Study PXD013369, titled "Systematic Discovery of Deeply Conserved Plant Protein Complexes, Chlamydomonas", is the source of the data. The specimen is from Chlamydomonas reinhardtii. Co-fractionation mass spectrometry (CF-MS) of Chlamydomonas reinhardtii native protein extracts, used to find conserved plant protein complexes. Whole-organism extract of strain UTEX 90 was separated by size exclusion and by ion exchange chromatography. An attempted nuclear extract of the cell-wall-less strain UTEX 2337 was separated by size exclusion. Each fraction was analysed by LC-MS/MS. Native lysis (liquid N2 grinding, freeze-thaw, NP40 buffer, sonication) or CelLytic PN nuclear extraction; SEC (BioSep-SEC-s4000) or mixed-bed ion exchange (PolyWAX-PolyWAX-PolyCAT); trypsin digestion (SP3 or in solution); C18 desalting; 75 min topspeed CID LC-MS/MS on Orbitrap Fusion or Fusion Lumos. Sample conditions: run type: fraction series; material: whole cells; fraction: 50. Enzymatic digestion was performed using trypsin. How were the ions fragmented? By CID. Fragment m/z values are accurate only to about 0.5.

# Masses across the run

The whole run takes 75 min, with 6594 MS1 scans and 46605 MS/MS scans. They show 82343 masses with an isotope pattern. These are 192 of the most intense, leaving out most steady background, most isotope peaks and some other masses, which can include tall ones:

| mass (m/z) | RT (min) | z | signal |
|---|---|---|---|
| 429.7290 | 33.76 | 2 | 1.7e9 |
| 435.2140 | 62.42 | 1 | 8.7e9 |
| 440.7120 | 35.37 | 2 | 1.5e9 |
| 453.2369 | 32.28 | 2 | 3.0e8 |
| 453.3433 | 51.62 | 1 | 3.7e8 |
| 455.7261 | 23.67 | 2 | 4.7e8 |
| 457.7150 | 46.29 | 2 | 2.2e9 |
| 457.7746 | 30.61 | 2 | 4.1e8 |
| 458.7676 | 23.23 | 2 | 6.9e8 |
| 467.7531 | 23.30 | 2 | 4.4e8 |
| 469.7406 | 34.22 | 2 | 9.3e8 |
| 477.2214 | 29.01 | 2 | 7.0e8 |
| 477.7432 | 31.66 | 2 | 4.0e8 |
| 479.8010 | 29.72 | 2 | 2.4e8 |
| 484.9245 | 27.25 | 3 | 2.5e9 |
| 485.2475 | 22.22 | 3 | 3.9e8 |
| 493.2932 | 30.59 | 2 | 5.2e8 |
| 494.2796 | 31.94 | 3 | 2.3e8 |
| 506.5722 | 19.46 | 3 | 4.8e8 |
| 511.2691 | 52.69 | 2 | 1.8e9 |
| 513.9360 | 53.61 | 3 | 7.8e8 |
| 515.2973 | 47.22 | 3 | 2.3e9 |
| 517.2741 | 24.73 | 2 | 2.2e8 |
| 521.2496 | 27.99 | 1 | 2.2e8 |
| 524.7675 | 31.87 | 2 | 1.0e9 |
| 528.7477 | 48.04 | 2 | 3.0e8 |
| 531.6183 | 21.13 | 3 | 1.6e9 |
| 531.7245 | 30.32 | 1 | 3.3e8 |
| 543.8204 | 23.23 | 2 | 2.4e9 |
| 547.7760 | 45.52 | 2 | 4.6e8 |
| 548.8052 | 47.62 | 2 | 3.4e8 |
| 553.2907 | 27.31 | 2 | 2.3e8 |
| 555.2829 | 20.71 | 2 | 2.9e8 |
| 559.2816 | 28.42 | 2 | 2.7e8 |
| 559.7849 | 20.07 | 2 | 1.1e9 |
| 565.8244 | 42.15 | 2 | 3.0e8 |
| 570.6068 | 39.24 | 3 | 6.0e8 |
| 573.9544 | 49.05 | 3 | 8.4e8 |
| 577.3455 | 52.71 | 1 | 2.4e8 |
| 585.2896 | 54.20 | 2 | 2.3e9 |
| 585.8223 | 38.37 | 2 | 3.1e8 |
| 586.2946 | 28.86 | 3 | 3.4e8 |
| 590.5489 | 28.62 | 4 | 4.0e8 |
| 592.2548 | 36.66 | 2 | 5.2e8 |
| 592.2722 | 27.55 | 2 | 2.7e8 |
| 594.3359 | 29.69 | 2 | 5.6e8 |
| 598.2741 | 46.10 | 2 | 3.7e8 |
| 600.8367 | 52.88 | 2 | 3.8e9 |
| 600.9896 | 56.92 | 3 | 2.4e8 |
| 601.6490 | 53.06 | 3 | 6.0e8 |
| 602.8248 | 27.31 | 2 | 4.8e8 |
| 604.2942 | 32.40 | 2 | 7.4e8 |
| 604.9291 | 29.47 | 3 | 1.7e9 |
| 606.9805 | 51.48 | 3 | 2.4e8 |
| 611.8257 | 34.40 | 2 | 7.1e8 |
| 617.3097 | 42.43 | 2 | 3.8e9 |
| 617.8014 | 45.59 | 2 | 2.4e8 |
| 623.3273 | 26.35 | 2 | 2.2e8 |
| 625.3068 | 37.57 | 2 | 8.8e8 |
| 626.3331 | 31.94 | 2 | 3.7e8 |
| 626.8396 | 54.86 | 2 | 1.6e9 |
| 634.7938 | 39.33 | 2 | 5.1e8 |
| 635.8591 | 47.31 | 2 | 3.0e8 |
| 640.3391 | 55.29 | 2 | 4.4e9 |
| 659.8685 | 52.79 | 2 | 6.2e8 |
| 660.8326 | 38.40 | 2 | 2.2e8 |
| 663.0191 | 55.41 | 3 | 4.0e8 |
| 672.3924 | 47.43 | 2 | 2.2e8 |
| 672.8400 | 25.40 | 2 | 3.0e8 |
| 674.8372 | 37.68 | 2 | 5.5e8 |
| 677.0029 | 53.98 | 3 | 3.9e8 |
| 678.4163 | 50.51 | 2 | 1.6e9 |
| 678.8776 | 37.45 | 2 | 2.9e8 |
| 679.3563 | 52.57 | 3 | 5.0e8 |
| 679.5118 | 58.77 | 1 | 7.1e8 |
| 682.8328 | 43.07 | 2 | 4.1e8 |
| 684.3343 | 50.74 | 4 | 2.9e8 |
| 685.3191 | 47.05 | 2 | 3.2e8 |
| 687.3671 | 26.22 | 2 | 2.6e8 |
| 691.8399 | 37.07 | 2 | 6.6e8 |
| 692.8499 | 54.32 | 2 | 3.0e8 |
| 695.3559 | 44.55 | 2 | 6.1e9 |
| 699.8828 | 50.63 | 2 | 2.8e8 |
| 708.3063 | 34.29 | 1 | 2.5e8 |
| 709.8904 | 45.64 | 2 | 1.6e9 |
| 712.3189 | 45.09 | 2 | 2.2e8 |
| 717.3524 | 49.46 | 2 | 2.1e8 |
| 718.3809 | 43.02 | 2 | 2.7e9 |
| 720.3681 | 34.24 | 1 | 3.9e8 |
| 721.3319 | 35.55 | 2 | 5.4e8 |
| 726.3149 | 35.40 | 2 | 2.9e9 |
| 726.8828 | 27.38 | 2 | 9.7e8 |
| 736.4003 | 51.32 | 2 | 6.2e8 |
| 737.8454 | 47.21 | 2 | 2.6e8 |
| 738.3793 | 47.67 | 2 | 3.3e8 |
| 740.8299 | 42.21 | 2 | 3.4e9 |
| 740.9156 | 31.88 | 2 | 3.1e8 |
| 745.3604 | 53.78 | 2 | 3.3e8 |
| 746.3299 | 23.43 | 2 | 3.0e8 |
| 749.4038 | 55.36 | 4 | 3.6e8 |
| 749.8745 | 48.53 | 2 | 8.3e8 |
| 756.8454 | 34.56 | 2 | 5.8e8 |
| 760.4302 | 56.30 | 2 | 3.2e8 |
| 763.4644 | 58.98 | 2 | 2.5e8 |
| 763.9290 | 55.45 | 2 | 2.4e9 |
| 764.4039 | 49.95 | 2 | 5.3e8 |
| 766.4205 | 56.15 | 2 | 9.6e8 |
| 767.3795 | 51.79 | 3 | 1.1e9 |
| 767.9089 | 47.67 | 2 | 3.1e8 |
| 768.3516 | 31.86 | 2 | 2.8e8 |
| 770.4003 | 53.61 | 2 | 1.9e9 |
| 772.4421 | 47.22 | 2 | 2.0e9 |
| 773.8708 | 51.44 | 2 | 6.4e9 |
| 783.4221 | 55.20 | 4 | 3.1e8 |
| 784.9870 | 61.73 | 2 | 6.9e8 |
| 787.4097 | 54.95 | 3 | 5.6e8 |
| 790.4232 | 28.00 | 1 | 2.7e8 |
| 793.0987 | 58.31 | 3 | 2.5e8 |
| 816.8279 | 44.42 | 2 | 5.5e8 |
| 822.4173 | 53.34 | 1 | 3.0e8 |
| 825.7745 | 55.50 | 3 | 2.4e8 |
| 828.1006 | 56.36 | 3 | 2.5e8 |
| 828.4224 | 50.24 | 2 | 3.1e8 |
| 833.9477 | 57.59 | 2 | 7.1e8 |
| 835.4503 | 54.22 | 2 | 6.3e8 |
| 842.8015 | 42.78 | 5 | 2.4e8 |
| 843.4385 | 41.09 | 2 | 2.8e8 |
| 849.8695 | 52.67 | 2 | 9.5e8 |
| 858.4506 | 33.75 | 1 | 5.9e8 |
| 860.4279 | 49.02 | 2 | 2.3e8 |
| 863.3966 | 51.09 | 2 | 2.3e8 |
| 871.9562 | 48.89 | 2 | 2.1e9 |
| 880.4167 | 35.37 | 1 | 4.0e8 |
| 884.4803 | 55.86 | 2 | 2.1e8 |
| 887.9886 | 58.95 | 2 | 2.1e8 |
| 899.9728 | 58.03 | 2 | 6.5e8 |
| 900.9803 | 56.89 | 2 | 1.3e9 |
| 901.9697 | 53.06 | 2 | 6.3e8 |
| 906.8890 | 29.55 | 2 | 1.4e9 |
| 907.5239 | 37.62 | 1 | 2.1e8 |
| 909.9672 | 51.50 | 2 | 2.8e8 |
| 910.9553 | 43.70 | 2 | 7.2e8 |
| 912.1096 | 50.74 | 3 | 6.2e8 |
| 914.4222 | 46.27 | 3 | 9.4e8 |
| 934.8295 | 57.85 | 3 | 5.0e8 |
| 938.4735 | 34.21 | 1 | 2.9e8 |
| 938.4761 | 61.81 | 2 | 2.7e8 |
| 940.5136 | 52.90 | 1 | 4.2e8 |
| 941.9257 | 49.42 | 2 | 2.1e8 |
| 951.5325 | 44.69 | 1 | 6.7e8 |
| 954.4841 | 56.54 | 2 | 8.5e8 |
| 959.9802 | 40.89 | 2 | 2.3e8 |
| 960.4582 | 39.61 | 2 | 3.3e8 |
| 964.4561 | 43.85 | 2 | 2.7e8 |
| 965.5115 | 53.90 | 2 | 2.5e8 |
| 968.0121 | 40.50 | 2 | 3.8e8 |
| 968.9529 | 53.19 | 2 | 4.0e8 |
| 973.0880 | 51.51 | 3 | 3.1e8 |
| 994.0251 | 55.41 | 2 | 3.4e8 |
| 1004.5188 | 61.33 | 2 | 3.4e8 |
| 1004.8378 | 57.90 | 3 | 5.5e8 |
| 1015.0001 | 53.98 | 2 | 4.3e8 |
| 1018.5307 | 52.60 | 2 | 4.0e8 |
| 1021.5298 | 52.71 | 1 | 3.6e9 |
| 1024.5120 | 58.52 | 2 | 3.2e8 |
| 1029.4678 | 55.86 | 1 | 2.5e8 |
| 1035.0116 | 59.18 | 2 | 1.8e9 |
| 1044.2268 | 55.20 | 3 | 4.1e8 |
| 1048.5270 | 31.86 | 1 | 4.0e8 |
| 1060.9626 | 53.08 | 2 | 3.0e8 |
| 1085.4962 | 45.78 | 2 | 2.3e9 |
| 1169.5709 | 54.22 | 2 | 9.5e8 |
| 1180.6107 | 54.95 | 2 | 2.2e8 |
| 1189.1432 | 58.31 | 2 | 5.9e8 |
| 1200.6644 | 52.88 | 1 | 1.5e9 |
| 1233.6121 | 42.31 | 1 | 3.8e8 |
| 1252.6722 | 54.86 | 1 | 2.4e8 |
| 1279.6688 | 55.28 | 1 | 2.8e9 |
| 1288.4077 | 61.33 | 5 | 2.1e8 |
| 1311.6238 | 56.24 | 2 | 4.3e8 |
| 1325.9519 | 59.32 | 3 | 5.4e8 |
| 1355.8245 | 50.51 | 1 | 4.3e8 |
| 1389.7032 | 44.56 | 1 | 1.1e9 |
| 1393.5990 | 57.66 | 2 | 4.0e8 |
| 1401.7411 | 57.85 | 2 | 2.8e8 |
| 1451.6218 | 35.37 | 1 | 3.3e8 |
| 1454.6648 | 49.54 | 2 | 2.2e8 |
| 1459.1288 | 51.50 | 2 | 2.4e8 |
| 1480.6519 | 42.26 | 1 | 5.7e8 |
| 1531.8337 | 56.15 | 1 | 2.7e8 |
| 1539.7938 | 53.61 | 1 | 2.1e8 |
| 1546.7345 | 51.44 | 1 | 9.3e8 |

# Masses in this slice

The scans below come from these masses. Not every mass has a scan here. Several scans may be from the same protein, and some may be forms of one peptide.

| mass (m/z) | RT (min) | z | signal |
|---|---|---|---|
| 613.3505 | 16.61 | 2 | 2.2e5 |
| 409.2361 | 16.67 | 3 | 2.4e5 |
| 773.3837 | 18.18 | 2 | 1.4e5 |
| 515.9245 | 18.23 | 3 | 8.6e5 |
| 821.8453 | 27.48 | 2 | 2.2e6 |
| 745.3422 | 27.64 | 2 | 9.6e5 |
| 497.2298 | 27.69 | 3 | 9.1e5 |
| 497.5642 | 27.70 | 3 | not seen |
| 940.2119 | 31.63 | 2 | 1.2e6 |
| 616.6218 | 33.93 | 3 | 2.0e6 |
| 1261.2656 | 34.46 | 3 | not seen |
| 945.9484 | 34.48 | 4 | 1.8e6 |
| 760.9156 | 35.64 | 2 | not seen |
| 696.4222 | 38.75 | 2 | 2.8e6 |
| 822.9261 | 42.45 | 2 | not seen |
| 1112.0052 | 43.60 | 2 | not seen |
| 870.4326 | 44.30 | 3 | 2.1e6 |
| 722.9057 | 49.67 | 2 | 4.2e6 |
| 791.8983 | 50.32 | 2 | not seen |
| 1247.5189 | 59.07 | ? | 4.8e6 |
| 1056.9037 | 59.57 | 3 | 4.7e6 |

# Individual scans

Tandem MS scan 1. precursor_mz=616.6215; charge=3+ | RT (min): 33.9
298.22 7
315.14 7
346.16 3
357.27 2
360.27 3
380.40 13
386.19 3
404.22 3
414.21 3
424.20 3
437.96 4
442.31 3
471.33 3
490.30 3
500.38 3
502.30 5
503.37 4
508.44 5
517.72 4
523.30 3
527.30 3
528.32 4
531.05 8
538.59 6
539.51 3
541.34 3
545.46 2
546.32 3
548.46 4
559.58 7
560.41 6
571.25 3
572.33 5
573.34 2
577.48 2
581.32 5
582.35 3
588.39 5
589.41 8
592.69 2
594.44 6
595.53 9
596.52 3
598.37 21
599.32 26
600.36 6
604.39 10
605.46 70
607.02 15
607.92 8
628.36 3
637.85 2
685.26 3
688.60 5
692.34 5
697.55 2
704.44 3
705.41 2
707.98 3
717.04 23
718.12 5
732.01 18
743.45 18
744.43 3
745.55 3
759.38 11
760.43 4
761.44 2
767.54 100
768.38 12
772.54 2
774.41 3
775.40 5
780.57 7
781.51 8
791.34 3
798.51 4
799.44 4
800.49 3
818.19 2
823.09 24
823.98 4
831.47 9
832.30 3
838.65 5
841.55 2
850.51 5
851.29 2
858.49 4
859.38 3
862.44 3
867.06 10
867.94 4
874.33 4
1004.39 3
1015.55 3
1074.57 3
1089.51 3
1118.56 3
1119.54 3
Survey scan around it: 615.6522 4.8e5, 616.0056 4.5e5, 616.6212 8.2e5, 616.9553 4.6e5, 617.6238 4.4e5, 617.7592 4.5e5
Rank 1: WQAGMSIAEDPEEEKK
Chance of being right: 0.99
Other candidates: n/a
Fragment assignments: 404.22 is y3; 759.38 is y6; 380.40 is y6 2+; 874.33 is y7; 1074.57 is y9; 732.01 is y13 2+; 767.54 is y14 2+; 831.47 is y15 2+; 315.14 is b2; 774.41 is b7; 1089.51 is b10; 760.43 is y6 13C

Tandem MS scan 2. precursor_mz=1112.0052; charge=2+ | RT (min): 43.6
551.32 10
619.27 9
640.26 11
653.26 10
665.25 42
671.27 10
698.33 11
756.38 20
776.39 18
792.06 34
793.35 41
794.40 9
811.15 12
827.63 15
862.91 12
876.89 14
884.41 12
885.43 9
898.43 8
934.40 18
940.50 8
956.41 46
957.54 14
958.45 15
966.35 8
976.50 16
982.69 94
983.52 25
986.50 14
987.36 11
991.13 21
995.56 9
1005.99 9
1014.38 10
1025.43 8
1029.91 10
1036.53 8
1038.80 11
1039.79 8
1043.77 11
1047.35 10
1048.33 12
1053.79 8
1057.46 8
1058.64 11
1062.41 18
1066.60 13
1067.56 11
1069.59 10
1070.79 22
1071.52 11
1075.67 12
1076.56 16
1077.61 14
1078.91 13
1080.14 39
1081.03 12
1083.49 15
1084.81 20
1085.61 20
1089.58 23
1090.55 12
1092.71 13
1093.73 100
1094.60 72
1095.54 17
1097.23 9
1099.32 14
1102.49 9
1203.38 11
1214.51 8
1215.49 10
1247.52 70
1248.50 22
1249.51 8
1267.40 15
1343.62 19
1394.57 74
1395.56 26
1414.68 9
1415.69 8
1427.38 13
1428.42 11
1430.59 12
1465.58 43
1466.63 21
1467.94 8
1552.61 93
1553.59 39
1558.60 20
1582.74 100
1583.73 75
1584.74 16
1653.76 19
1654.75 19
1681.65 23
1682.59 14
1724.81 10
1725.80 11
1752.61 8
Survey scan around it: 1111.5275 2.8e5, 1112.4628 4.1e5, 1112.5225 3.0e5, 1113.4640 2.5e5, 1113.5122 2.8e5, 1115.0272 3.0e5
Rank 1: EEPAAAAPAAEEVTEHWEER picked at isotope +1
Chance of being right: 0.99
Other candidates: n/a
Fragment assignments: 619.27 is y4; 756.38 is y5; 986.50 is y7; 1214.51 is y9; 1343.62 is y10; 1414.68 is y11; 1582.74 is y13; 792.06 is y13 2+; 1653.76 is y14; 827.63 is y14 2+; 1724.81 is y15; 862.91 is y15 2+; 898.43 is y16 2+; 982.69 is y18 2+; 640.26 is b7; 551.32 is b6-H2O; 1102.49 is precursor-H2O 2+; 987.36 is y7 13C; 1415.69 is y11 13C; 1583.73 is y13 13C; 1654.75 is y14 13C; 1725.80 is y15 13C

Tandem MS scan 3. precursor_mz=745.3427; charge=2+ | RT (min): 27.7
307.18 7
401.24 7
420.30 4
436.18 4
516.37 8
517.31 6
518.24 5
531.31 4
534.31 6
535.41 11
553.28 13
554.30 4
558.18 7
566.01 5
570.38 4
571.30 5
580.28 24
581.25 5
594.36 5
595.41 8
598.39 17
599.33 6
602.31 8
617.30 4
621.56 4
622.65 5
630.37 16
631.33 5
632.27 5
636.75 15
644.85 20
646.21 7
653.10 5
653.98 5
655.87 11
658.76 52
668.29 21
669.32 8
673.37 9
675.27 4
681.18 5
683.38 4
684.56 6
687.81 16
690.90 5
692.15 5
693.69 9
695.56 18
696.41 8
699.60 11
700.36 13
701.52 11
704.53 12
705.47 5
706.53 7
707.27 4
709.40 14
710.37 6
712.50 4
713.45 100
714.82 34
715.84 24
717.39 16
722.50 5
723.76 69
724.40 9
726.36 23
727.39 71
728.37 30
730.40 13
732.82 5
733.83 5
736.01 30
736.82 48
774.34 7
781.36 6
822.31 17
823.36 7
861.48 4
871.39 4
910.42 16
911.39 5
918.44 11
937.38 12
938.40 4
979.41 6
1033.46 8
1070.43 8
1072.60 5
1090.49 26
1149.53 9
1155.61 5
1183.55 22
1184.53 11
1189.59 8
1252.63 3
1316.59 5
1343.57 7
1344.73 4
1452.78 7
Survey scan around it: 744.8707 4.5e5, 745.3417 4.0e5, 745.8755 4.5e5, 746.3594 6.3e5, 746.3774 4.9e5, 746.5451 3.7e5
Rank 1: SPRPDDIEC[Carbamidomethyl]LC[Carbamidomethyl]K
Chance of being right: 0.99
Other candidates: n/a
Fragment assignments: 307.18 is y2; 580.28 is y4; 709.40 is y5; 822.31 is y6; 937.38 is y7; 1149.53 is y9; 553.28 is b5; 668.29 is b6; 781.36 is b7; 910.42 is b8; 1070.43 is b9; 1183.55 is b10; 1343.57 is b11; 736.82 is precursor-H2O 2+; 554.30 is b5 13C; 581.25 is y4 13C; 669.32 is b6 13C; 710.37 is y5 13C; 823.36 is y6 13C; 911.39 is b8 13C; 938.40 is y7 13C; 1184.53 is b10 13C; 1344.73 is b11 13C

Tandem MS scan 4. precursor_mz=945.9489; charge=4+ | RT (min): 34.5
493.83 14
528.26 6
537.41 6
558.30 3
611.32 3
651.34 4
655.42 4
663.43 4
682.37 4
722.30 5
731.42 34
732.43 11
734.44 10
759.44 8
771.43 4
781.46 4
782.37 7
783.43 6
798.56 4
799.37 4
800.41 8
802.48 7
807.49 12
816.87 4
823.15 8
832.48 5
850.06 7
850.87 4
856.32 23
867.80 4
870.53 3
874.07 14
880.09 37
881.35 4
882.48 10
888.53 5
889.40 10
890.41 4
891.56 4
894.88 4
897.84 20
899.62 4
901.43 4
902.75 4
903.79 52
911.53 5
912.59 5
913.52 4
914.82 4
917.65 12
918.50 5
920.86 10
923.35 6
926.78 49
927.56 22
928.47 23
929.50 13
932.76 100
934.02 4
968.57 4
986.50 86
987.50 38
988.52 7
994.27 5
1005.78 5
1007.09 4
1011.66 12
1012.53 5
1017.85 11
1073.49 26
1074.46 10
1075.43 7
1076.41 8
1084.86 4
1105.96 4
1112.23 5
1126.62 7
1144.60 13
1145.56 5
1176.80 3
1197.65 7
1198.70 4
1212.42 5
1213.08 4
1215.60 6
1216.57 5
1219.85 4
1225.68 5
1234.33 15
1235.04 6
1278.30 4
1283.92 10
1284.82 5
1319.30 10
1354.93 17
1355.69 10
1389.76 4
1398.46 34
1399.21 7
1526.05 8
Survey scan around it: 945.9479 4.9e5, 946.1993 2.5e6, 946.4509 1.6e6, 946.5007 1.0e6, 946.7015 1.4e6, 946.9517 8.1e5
Rank 1: EKKDETTPAQGDNAQPAQLEEGEVAASPSAPSVDDAK
Chance of being right: 0.99
Other candidates: n/a
Fragment assignments: 802.48 is y8; 889.40 is y9; 986.50 is y10; 493.83 is y10 2+; 1073.49 is y11; 1144.60 is y12; 1215.60 is y13; 880.09 is y18 2+; 832.48 is b7; 807.49 is b15 2+; 1076.41 is b20 2+; 1234.33 is b23 2+; 1283.92 is b24 2+; 1319.30 is b25 2+; 1354.93 is b26 2+; 903.79 is b26 3+; 1398.46 is b27 2+; 932.76 is b27 3+; 1017.85 is b30 3+; 1126.62 is y12-H2O; 1197.65 is y13-H2O; 911.53 is b8-H2O; 731.42 is y7 or b6; 856.32 is b24 3+ or b16 2+; 890.41 is y9 13C; 987.50 is y10 13C; 1074.46 is y11 13C; 1145.56 is y12 13C; 1216.57 is y13 13C

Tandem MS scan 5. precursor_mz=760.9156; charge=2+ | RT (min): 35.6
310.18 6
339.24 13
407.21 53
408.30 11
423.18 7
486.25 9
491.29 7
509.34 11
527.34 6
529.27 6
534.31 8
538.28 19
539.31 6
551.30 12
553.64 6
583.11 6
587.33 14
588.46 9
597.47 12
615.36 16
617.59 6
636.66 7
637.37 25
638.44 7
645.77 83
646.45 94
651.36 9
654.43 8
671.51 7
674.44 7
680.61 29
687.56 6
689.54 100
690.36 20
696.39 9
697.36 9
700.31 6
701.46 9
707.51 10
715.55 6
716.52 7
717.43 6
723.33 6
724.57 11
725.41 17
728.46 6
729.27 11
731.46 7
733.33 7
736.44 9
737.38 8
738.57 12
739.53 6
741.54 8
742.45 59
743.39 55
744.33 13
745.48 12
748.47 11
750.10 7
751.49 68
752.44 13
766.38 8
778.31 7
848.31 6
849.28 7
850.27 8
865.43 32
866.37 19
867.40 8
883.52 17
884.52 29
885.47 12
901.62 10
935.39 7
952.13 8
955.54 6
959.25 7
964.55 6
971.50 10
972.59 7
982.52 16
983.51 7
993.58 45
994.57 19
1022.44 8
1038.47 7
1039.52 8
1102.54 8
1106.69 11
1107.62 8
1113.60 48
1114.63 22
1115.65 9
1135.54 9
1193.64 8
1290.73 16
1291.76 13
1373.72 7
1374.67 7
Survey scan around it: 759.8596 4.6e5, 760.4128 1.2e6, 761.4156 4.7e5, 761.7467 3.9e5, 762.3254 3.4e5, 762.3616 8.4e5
Rank 1: FRELVPQLGGNYK
Chance of being right: 0.30
Other candidates: GGRGGAAAGPGRAGRPR (0.10)
More than one sequence is compatible with the scan.
Fragment assignments (best match): 310.18 is y2; 538.28 is y5; 651.36 is y6; 1373.72 is y12; 687.56 is y12 2+; 742.45 is b6; 1374.67 is b12; 407.21 is y3-NH3; 529.27 is b4-NH3; 724.57 is b6-H2O; 725.41 is b6-NH3; 1193.64 is b11-H2O; 955.54 is a8; 751.49 is precursor-H2O 2+; 408.30 is y3-NH3 13C; 539.31 is y5 13C

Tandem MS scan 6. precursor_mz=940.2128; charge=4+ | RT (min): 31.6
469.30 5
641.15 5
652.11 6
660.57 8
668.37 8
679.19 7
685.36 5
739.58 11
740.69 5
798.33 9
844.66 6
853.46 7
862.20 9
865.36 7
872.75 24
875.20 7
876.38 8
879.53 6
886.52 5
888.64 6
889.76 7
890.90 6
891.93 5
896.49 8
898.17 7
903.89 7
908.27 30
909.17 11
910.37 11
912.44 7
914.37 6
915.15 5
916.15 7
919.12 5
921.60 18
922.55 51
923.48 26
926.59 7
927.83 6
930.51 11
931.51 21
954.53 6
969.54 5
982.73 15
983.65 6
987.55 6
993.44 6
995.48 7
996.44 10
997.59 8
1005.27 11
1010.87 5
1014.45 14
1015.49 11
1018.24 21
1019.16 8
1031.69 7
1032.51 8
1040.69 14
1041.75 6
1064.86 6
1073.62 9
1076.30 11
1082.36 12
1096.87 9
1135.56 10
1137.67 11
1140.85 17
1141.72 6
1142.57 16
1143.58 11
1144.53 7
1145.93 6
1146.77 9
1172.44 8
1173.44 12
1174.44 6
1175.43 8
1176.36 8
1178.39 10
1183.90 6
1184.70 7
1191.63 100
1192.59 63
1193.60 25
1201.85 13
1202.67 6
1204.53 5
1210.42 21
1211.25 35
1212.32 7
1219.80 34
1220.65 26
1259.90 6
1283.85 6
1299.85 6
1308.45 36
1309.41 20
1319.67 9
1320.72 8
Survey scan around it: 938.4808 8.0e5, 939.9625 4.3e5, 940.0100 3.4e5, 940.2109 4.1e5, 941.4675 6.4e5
Rank 1: KPQDNGSASEKPVQQQAGSAAAESAKPTGAWGSGPSFK picked at isotope +1
Chance of being right: 0.95
Other candidates: n/a
Fragment assignments: 865.36 is y8; 993.44 is y10; 1191.63 is y12; 1319.67 is y13; 660.57 is y13 2+; 739.58 is y15 2+; 982.73 is y21 2+; 1018.24 is y22 2+; 1082.36 is y23 2+; 1308.45 is y27 2+; 872.75 is y27 3+; 1135.56 is y35 3+; 469.30 is b4; 798.33 is b8; 1014.45 is b10; 1142.57 is b11; 862.20 is b16 2+; 969.54 is b19 2+; 1005.27 is b20 2+; 1040.69 is b21 2+; 1076.30 is b22 2+; 1140.85 is b23 2+; 1219.80 is b25 2+; 922.55 is b28 3+; 1210.42 is y25 2+ or y37 3+; 1015.49 is b10 13C; 1143.58 is b11 13C; 1192.59 is y12 13C

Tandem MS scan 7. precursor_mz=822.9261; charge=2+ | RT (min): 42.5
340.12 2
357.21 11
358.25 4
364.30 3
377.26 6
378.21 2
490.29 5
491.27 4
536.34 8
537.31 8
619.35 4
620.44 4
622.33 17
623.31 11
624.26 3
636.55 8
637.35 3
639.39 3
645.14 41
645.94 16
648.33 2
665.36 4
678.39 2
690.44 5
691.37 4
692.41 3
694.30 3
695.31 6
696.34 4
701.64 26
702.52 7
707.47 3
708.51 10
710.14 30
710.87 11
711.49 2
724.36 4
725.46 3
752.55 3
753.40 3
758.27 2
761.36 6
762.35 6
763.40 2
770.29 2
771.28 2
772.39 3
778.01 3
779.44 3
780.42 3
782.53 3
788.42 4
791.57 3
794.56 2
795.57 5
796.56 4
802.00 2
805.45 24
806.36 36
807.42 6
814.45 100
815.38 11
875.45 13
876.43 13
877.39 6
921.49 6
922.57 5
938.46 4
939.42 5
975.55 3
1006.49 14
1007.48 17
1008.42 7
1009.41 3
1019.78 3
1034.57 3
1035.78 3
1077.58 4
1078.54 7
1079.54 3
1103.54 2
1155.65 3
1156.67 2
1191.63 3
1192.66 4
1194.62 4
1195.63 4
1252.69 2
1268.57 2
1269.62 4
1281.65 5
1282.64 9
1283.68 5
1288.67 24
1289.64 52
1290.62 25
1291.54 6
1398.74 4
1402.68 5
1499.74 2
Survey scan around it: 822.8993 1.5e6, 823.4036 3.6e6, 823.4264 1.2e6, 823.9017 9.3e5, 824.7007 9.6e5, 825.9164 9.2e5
Rank 1: IIHSC[Carbamidomethyl]IVSLMQDTK
Chance of being right: 0.99
Other candidates: n/a
Fragment assignments: 622.33 is y5; 921.49 is y8; 1034.57 is y9; 1194.62 is y10; 1281.65 is y11; 710.14 is y12 2+; 364.30 is b3; 724.36 is b6; 1282.64 is b11; 805.45 is b7-H2O or y7-NH3; 1283.68 is b11 13C

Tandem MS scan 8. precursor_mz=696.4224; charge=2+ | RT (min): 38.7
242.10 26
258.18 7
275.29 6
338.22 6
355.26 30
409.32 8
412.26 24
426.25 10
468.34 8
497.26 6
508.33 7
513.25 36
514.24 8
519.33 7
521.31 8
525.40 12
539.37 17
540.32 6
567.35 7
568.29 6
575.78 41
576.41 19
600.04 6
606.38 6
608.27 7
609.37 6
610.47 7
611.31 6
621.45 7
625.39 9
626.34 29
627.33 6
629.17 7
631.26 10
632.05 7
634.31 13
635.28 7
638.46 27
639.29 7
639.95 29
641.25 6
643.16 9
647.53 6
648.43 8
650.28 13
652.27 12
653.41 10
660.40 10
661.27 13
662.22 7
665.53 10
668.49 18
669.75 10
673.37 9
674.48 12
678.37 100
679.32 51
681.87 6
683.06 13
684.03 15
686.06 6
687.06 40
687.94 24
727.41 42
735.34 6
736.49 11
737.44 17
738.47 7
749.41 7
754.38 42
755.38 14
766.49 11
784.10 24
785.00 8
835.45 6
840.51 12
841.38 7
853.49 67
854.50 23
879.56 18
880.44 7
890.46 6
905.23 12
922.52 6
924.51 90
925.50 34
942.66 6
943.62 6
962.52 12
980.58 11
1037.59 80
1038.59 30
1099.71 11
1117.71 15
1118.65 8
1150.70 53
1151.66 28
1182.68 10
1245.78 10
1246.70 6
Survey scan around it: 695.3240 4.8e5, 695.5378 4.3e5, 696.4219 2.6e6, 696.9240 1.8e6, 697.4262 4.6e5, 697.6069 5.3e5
Rank 1: LQILAVQITHQK
Chance of being right: 0.99
Other candidates: n/a
Fragment assignments: 275.29 is y2; 412.26 is y3; 513.25 is y4; 626.34 is y5; 754.38 is y6; 853.49 is y7; 924.51 is y8; 1037.59 is y9; 519.33 is y9 2+; 1150.70 is y10; 575.78 is y10 2+; 639.95 is y11 2+; 242.10 is b2; 355.26 is b3; 468.34 is b4; 539.37 is b5; 638.46 is b6; 766.49 is b7; 879.56 is b8; 980.58 is b9; 1117.71 is b10; 1245.78 is b11; 258.18 is y2-NH3; 608.27 is y5-H2O; 835.45 is y7-H2O; 338.22 is b3-NH3; 521.31 is b5-H2O; 621.45 is b6-NH3; 749.41 is b7-NH3; 962.52 is b9-H2O; 1099.71 is b10-H2O; 610.47 is a6; 687.06 is precursor-H2O 2+; 514.24 is y4 13C; 540.32 is b5 13C; 627.33 is y5 13C; 639.29 is b6 13C; 755.38 is y6 13C; 854.50 is y7 13C; 880.44 is b8 13C; 925.50 is y8 13C; 1038.59 is y9 13C; 1118.65 is b10 13C; 1151.66 is y10 13C; 1246.70 is b11 13C

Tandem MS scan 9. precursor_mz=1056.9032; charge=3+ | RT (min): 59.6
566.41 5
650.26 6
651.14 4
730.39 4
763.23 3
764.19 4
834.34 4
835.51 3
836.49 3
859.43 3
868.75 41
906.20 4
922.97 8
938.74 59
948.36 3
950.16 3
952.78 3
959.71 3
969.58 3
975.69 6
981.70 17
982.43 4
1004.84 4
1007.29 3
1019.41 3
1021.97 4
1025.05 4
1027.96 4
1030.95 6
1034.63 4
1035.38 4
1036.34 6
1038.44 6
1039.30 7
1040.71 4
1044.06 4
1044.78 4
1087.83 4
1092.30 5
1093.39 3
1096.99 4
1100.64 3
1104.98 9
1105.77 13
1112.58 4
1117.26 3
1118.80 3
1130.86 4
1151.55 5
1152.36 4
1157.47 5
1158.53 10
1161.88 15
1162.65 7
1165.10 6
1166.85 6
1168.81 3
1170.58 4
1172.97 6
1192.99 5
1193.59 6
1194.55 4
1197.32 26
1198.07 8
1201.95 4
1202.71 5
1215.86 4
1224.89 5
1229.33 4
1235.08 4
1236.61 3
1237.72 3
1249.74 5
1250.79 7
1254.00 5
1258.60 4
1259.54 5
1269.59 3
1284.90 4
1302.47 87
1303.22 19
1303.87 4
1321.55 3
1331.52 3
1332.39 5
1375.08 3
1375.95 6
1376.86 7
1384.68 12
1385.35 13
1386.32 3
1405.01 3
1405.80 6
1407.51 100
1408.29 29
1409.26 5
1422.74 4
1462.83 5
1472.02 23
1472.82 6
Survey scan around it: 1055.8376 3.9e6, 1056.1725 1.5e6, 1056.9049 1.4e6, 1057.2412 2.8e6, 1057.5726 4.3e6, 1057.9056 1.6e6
Rank 1: ILEPLPIALDSYFQQNILLEKPQDNTR
Chance of being right: 0.99
Other candidates: n/a
Fragment assignments: 730.39 is y6; 1100.64 is y9; 1104.98 is y18 2+; 1161.88 is y19 2+; 1197.32 is y20 2+; 1302.47 is y22 2+; 868.75 is y22 3+; 1407.51 is y24 2+; 938.74 is y24 3+; 1472.02 is y25 2+; 981.70 is y25 3+

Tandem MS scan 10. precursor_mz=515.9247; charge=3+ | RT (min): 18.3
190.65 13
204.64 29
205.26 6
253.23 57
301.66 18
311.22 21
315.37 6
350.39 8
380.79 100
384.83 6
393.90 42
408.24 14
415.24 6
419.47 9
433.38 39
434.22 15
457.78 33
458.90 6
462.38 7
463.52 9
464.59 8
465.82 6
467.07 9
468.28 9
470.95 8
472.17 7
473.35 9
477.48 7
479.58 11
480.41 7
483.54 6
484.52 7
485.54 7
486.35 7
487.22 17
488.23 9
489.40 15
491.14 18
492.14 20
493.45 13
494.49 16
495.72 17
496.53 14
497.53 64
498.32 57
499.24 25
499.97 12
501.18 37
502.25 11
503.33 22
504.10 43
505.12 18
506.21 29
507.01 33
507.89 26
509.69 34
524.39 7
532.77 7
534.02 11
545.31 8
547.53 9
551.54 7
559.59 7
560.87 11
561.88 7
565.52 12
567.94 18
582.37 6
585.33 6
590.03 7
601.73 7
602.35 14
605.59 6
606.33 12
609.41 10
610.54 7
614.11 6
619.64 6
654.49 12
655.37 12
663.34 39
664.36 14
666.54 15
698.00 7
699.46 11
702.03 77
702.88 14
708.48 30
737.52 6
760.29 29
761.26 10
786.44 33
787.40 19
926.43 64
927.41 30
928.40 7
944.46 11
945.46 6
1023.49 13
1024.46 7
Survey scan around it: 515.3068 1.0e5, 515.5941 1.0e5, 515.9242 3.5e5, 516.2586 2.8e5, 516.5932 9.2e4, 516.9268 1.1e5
Rank 1: RGPPPPPSPGGDMQR
Chance of being right: 0.99
Other candidates: n/a
Fragment assignments: 606.33 is y5; 663.34 is y6; 760.29 is y7; 380.79 is y7 2+; 944.46 is y9; 311.22 is b3; 408.24 is b4; 204.64 is b4 2+; 253.23 is b5 2+; 602.35 is b6; 301.66 is b6 2+; 699.46 is b7; 350.39 is b7 2+; 786.44 is b8; 393.90 is b8 2+; 470.95 is b10 2+; 487.22 is b5-H2O; 585.33 is b6-NH3; 433.38 is b9-H2O 2+; 664.36 is y6 13C; 761.26 is y7 13C; 787.40 is b8 13C; 945.46 is y9 13C

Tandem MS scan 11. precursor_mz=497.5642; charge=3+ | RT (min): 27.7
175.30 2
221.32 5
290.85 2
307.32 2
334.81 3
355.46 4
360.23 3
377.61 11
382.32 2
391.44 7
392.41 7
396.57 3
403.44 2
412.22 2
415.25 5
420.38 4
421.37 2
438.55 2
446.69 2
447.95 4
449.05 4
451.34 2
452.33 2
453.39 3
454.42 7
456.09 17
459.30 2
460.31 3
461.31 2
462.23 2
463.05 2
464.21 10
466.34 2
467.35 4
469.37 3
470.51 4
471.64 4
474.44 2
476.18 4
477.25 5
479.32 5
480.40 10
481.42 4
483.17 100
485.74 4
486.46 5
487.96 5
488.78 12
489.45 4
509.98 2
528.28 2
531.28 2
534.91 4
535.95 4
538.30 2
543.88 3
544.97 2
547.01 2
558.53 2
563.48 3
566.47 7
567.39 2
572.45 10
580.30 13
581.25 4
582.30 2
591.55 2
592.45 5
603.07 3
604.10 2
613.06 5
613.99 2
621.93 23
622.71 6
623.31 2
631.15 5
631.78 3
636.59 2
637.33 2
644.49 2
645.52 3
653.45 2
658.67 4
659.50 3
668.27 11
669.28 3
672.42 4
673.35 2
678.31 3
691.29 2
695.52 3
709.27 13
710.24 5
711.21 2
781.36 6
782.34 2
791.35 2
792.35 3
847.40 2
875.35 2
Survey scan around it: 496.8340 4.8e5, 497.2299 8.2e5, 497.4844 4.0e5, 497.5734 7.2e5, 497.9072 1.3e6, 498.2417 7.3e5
Rank 1: SPRPDDIEC[Carbamidomethyl]LC[Carbamidomethyl]K picked at isotope +1
Chance of being right: 0.99
Other candidates: n/a
Fragment assignments: 580.30 is y4; 709.27 is y5; 668.27 is b6; 781.36 is b7; 456.09 is b8 2+; 581.25 is y4 13C; 669.28 is b6 13C; 710.24 is y5 13C; 782.34 is b7 13C

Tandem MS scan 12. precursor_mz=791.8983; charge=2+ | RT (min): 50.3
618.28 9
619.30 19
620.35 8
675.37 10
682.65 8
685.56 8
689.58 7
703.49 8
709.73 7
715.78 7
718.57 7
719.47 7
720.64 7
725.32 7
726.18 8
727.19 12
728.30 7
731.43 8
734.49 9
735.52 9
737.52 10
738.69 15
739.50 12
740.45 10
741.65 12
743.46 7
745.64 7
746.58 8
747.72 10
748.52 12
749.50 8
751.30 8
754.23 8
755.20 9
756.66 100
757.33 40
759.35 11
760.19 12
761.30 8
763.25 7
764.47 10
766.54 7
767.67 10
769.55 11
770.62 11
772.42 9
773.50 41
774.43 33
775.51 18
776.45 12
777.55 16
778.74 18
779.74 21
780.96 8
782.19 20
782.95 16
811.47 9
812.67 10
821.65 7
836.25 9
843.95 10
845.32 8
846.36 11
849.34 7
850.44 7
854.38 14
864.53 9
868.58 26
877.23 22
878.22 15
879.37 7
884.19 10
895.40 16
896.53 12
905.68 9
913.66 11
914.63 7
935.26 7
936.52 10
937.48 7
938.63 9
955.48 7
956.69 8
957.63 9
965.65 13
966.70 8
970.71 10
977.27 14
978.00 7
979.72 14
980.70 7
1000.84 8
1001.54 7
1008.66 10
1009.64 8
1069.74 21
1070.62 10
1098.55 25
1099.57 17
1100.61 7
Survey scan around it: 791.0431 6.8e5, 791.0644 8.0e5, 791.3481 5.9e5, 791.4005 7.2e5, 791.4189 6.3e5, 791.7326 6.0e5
Rank 1: unassigned

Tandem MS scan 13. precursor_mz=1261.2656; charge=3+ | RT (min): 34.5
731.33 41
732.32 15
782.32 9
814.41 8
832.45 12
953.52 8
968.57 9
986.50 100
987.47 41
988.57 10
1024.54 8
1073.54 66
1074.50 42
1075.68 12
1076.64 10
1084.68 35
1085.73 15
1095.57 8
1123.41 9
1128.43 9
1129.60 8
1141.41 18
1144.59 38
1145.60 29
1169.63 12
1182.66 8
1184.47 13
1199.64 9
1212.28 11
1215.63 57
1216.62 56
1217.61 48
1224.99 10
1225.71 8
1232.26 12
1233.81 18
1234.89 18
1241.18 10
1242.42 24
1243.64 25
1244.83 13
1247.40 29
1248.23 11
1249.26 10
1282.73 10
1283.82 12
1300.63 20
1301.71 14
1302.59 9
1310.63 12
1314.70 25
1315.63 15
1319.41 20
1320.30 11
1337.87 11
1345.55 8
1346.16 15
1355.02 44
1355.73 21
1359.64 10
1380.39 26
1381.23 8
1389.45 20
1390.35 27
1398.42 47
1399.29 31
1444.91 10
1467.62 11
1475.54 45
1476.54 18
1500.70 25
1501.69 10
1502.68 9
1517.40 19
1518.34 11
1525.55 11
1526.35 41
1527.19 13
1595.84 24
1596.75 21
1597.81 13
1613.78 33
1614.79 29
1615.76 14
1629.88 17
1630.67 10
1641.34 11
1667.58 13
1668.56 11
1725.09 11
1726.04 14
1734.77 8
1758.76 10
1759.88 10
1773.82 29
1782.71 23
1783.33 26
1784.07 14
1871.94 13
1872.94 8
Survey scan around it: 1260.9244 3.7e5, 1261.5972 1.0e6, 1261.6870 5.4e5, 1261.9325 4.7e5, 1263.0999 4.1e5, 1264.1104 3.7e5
Rank 1: EKKDETTPAQGDNAQPAQLEEGEVAASPSAPSVDDAK picked at isotope +1
Chance of being right: 0.95
Other candidates: n/a
Fragment assignments: 986.50 is y10; 1073.54 is y11; 1144.59 is y12; 1215.63 is y13; 1314.70 is y14; 1500.70 is y16; 1629.88 is y17; 1758.76 is y18; 1871.94 is y19; 1084.68 is y22 2+; 1241.18 is y25 2+; 1475.54 is y30 2+; 832.45 is b7; 1300.63 is b12; 1613.78 is b15; 1169.63 is b22 2+; 1283.82 is b24 2+; 1319.41 is b25 2+; 1355.02 is b26 2+; 1398.42 is b27 2+; 1667.58 is b33 2+; 1725.09 is b34 2+; 814.41 is b7-H2O; 1345.55 is b26-H2O 2+; 731.33 is y7 or b6; 987.47 is y10 13C; 1074.50 is y11 13C; 1145.60 is y12 13C; 1301.71 is b12 13C; 1315.63 is y14 13C; 1501.69 is y16 13C; 1614.79 is b15 13C; 1759.88 is y18 13C; 1872.94 is y19 13C

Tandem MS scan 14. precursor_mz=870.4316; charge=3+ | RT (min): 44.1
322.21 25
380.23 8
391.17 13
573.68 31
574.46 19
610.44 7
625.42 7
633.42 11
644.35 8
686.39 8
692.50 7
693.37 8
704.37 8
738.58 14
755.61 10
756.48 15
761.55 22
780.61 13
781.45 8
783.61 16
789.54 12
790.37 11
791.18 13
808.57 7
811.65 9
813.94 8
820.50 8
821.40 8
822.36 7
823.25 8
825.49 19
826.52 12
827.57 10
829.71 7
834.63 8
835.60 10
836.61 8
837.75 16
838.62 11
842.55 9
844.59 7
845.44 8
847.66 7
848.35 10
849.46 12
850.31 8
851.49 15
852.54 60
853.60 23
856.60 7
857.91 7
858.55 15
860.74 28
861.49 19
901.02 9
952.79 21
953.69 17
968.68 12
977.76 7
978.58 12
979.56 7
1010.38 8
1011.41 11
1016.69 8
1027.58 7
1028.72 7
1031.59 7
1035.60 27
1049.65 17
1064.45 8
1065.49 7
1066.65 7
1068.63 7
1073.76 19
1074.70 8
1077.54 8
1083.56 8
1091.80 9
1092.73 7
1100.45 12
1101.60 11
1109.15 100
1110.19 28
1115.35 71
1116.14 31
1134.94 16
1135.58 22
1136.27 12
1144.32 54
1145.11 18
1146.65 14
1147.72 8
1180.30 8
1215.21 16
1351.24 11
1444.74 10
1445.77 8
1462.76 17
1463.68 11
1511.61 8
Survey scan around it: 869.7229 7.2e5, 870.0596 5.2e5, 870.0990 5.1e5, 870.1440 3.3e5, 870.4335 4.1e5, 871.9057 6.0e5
Rank 1: EIHPNLPTFPSNDPSSNKPVDFR picked at isotope +1
Chance of being right: 0.98
Other candidates: n/a
Fragment assignments: 322.21 is y2; 633.42 is y5; 761.55 is y6; 1066.65 is y19 2+; 1115.35 is y20 2+; 380.23 is b3; 704.37 is b6; 1144.32 is b21 2+; 686.39 is b6-H2O; 573.68 is b10 2+ or y10 2+; 780.61 is y14 2+ or b14 2+; 858.55 is y7-NH3 or b16-H2O 2+; 1049.65 is y9 or b9; 1146.65 is y10 or b10; 1444.74 is b13-H2O or y13-H2O; 1462.76 is y13 or b13

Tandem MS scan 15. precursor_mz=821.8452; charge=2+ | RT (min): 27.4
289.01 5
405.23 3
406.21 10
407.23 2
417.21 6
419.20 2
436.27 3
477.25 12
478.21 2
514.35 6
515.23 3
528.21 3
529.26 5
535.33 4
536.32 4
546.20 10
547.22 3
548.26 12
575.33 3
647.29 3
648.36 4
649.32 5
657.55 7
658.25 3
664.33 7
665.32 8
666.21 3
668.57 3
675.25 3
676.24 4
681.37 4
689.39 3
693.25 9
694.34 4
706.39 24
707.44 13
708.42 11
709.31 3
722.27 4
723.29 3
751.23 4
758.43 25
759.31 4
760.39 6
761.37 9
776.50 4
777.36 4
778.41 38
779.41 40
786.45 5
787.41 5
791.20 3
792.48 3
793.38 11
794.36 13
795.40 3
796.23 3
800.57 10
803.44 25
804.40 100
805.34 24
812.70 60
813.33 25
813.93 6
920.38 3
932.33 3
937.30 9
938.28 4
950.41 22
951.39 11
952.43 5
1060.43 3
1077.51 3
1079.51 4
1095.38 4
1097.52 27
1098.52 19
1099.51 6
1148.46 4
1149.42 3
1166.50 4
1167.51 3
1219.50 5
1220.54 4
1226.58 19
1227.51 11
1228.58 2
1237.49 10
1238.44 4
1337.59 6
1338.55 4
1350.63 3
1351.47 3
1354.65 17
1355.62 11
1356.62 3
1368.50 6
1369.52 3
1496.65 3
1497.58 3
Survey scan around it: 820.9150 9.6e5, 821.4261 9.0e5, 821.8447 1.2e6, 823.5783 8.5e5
Rank 1: C[Carbamidomethyl]QQEFEDGTAAMQK
Chance of being right: 0.99
Other candidates: n/a
Fragment assignments: 406.21 is y3; 477.25 is y4; 548.26 is y5; 649.32 is y6; 706.39 is y7; 950.41 is y9; 1097.52 is y10; 1226.58 is y11; 1354.65 is y12; 289.01 is b2; 417.21 is b3; 546.20 is b4; 693.25 is b5; 937.30 is b7; 1095.38 is b9; 1166.50 is b10; 1237.49 is b11; 1368.50 is b12; 1496.65 is b13; 689.39 is y7-NH3; 803.44 is y8-H2O; 932.33 is y9-H2O; 1079.51 is y10-H2O; 1337.59 is y12-NH3; 528.21 is b4-H2O; 529.26 is b4-NH3; 675.25 is b5-H2O; 676.24 is b5-NH3; 920.38 is b7-NH3; 1148.46 is b10-H2O; 1219.50 is b11-H2O; 1351.47 is b12-NH3; 665.32 is a5; 794.36 is a6; 804.40 is b6-H2O or y8-NH3; 812.70 is precursor-H2O 2+; 407.23 is y3 13C; 478.21 is y4 13C; 547.22 is b4 13C; 694.34 is b5 13C; 707.44 is y7 13C; 938.28 is b7 13C; 951.39 is y9 13C; 1098.52 is y10 13C; 1167.51 is b10 13C; 1227.51 is y11 13C; 1238.44 is b11 13C; 1338.55 is y12-NH3 13C; 1355.62 is y12 13C; 1369.52 is b12 13C; 1497.58 is b13 13C

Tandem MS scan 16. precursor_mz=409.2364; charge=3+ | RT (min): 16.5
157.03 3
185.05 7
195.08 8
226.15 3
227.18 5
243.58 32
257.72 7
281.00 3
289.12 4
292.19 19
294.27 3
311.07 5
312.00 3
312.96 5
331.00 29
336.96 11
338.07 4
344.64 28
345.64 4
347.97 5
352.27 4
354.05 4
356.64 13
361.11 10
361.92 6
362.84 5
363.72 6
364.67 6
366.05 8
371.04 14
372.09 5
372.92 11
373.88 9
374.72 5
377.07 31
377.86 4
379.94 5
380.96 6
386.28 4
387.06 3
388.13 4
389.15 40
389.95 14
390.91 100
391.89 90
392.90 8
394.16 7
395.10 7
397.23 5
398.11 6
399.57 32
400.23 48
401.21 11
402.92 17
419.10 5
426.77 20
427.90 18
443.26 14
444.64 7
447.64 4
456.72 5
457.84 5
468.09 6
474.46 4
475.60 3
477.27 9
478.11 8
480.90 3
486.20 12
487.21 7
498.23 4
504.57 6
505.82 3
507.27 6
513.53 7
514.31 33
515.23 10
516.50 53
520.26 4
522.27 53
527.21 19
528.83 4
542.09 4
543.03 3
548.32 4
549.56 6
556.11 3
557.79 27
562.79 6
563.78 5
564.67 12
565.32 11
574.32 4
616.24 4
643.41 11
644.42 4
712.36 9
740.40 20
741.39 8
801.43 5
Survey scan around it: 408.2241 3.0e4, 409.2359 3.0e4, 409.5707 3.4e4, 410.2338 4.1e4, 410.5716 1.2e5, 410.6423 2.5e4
Rank 1: PPPPPPEAAKPK
Chance of being right: 0.99
Other candidates: n/a
Fragment assignments: 443.26 is y4; 514.31 is y5; 643.41 is y6; 740.40 is y7; 516.50 is y10 2+; 344.64 is y10 3+; 564.67 is y11 2+; 377.07 is y11 3+; 195.08 is b2; 389.15 is b4; 486.20 is b5; 243.58 is b5 2+; 712.36 is b7; 356.64 is b7 2+; 292.19 is b3 or b6 2+; 515.23 is y5 13C; 644.42 is y6 13C; 741.39 is y7 13C

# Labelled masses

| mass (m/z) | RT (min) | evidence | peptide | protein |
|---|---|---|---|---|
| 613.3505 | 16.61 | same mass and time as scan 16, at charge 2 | PPPPPPEAAKPK | MI domain-containing protein (A0A2K3CNL9) |
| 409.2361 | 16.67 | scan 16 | PPPPPPEAAKPK | MI domain-containing protein (A0A2K3CNL9) |
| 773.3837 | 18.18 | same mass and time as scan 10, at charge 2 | RGPPPPPSPGGDMQR | MI domain-containing protein (A0A2K3CNL9) |
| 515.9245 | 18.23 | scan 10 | RGPPPPPSPGGDMQR | MI domain-containing protein (A0A2K3CNL9) |
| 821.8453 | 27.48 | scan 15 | C[Carbamidomethyl]QQEFEDGTAAMQK | MI domain-containing protein (A0A2K3CNL9) |
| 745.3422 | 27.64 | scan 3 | SPRPDDIEC[Carbamidomethyl]LC[Carbamidomethyl]K | MI domain-containing protein (A0A2K3CNL9) |
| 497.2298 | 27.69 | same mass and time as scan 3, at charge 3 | SPRPDDIEC[Carbamidomethyl]LC[Carbamidomethyl]K | MI domain-containing protein (A0A2K3CNL9) |
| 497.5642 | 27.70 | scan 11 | SPRPDDIEC[Carbamidomethyl]LC[Carbamidomethyl]K picked at isotope +1 | MI domain-containing protein (A0A2K3CNL9) |
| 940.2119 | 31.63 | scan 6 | KPQDNGSASEKPVQQQAGSAAAESAKPTGAWGSGPSFK picked at isotope +1 | MI domain-containing protein (A0A2K3CNL9) |
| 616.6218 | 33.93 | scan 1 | WQAGMSIAEDPEEEKK | MI domain-containing protein (A0A2K3CNL9) |
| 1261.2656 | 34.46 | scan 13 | EKKDETTPAQGDNAQPAQLEEGEVAASPSAPSVDDAK picked at isotope +1 | MI domain-containing protein (A0A2K3CNL9) |
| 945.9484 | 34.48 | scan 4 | EKKDETTPAQGDNAQPAQLEEGEVAASPSAPSVDDAK | MI domain-containing protein (A0A2K3CNL9) |
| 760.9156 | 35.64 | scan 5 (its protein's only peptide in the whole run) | FRELVPQLGGNYK (only a guess) | ATP-dependent (S)-NAD(P)H-hydrate dehydratase (A0A2K3DSP5), if the peptide is right (rests on one peptide) |
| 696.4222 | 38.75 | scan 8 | LQILAVQITHQK | MI domain-containing protein (A0A2K3CNL9) |
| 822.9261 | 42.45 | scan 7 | IIHSC[Carbamidomethyl]IVSLMQDTK | MI domain-containing protein (A0A2K3CNL9) |
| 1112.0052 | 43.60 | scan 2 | EEPAAAAPAAEEVTEHWEER picked at isotope +1 | MI domain-containing protein (A0A2K3CNL9) |
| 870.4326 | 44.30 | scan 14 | EIHPNLPTFPSNDPSSNKPVDFR picked at isotope +1 | MI domain-containing protein (A0A2K3CNL9) |
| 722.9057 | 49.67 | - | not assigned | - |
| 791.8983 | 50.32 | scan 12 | not assigned | - |
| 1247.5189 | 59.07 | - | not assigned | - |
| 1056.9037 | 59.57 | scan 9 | ILEPLPIALDSYFQQNILLEKPQDNTR | MI domain-containing protein (A0A2K3CNL9) |

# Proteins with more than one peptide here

- Scans 1, 2, 3, 4, 6, 7, 8, 9, 10, 11, 13, 14, 15 and 16: 12 peptides of MI domain-containing protein (CHLRE_17g696250v5, A0A2K3CNL9). These scans cover residues 35-72, 883-894, 901-920, 954-980, 1055-1069, 1100-1115, 1136-1147, 1176-1198, 1205-1218, 1238-1274 and 1314-1339 of its 1774 residues.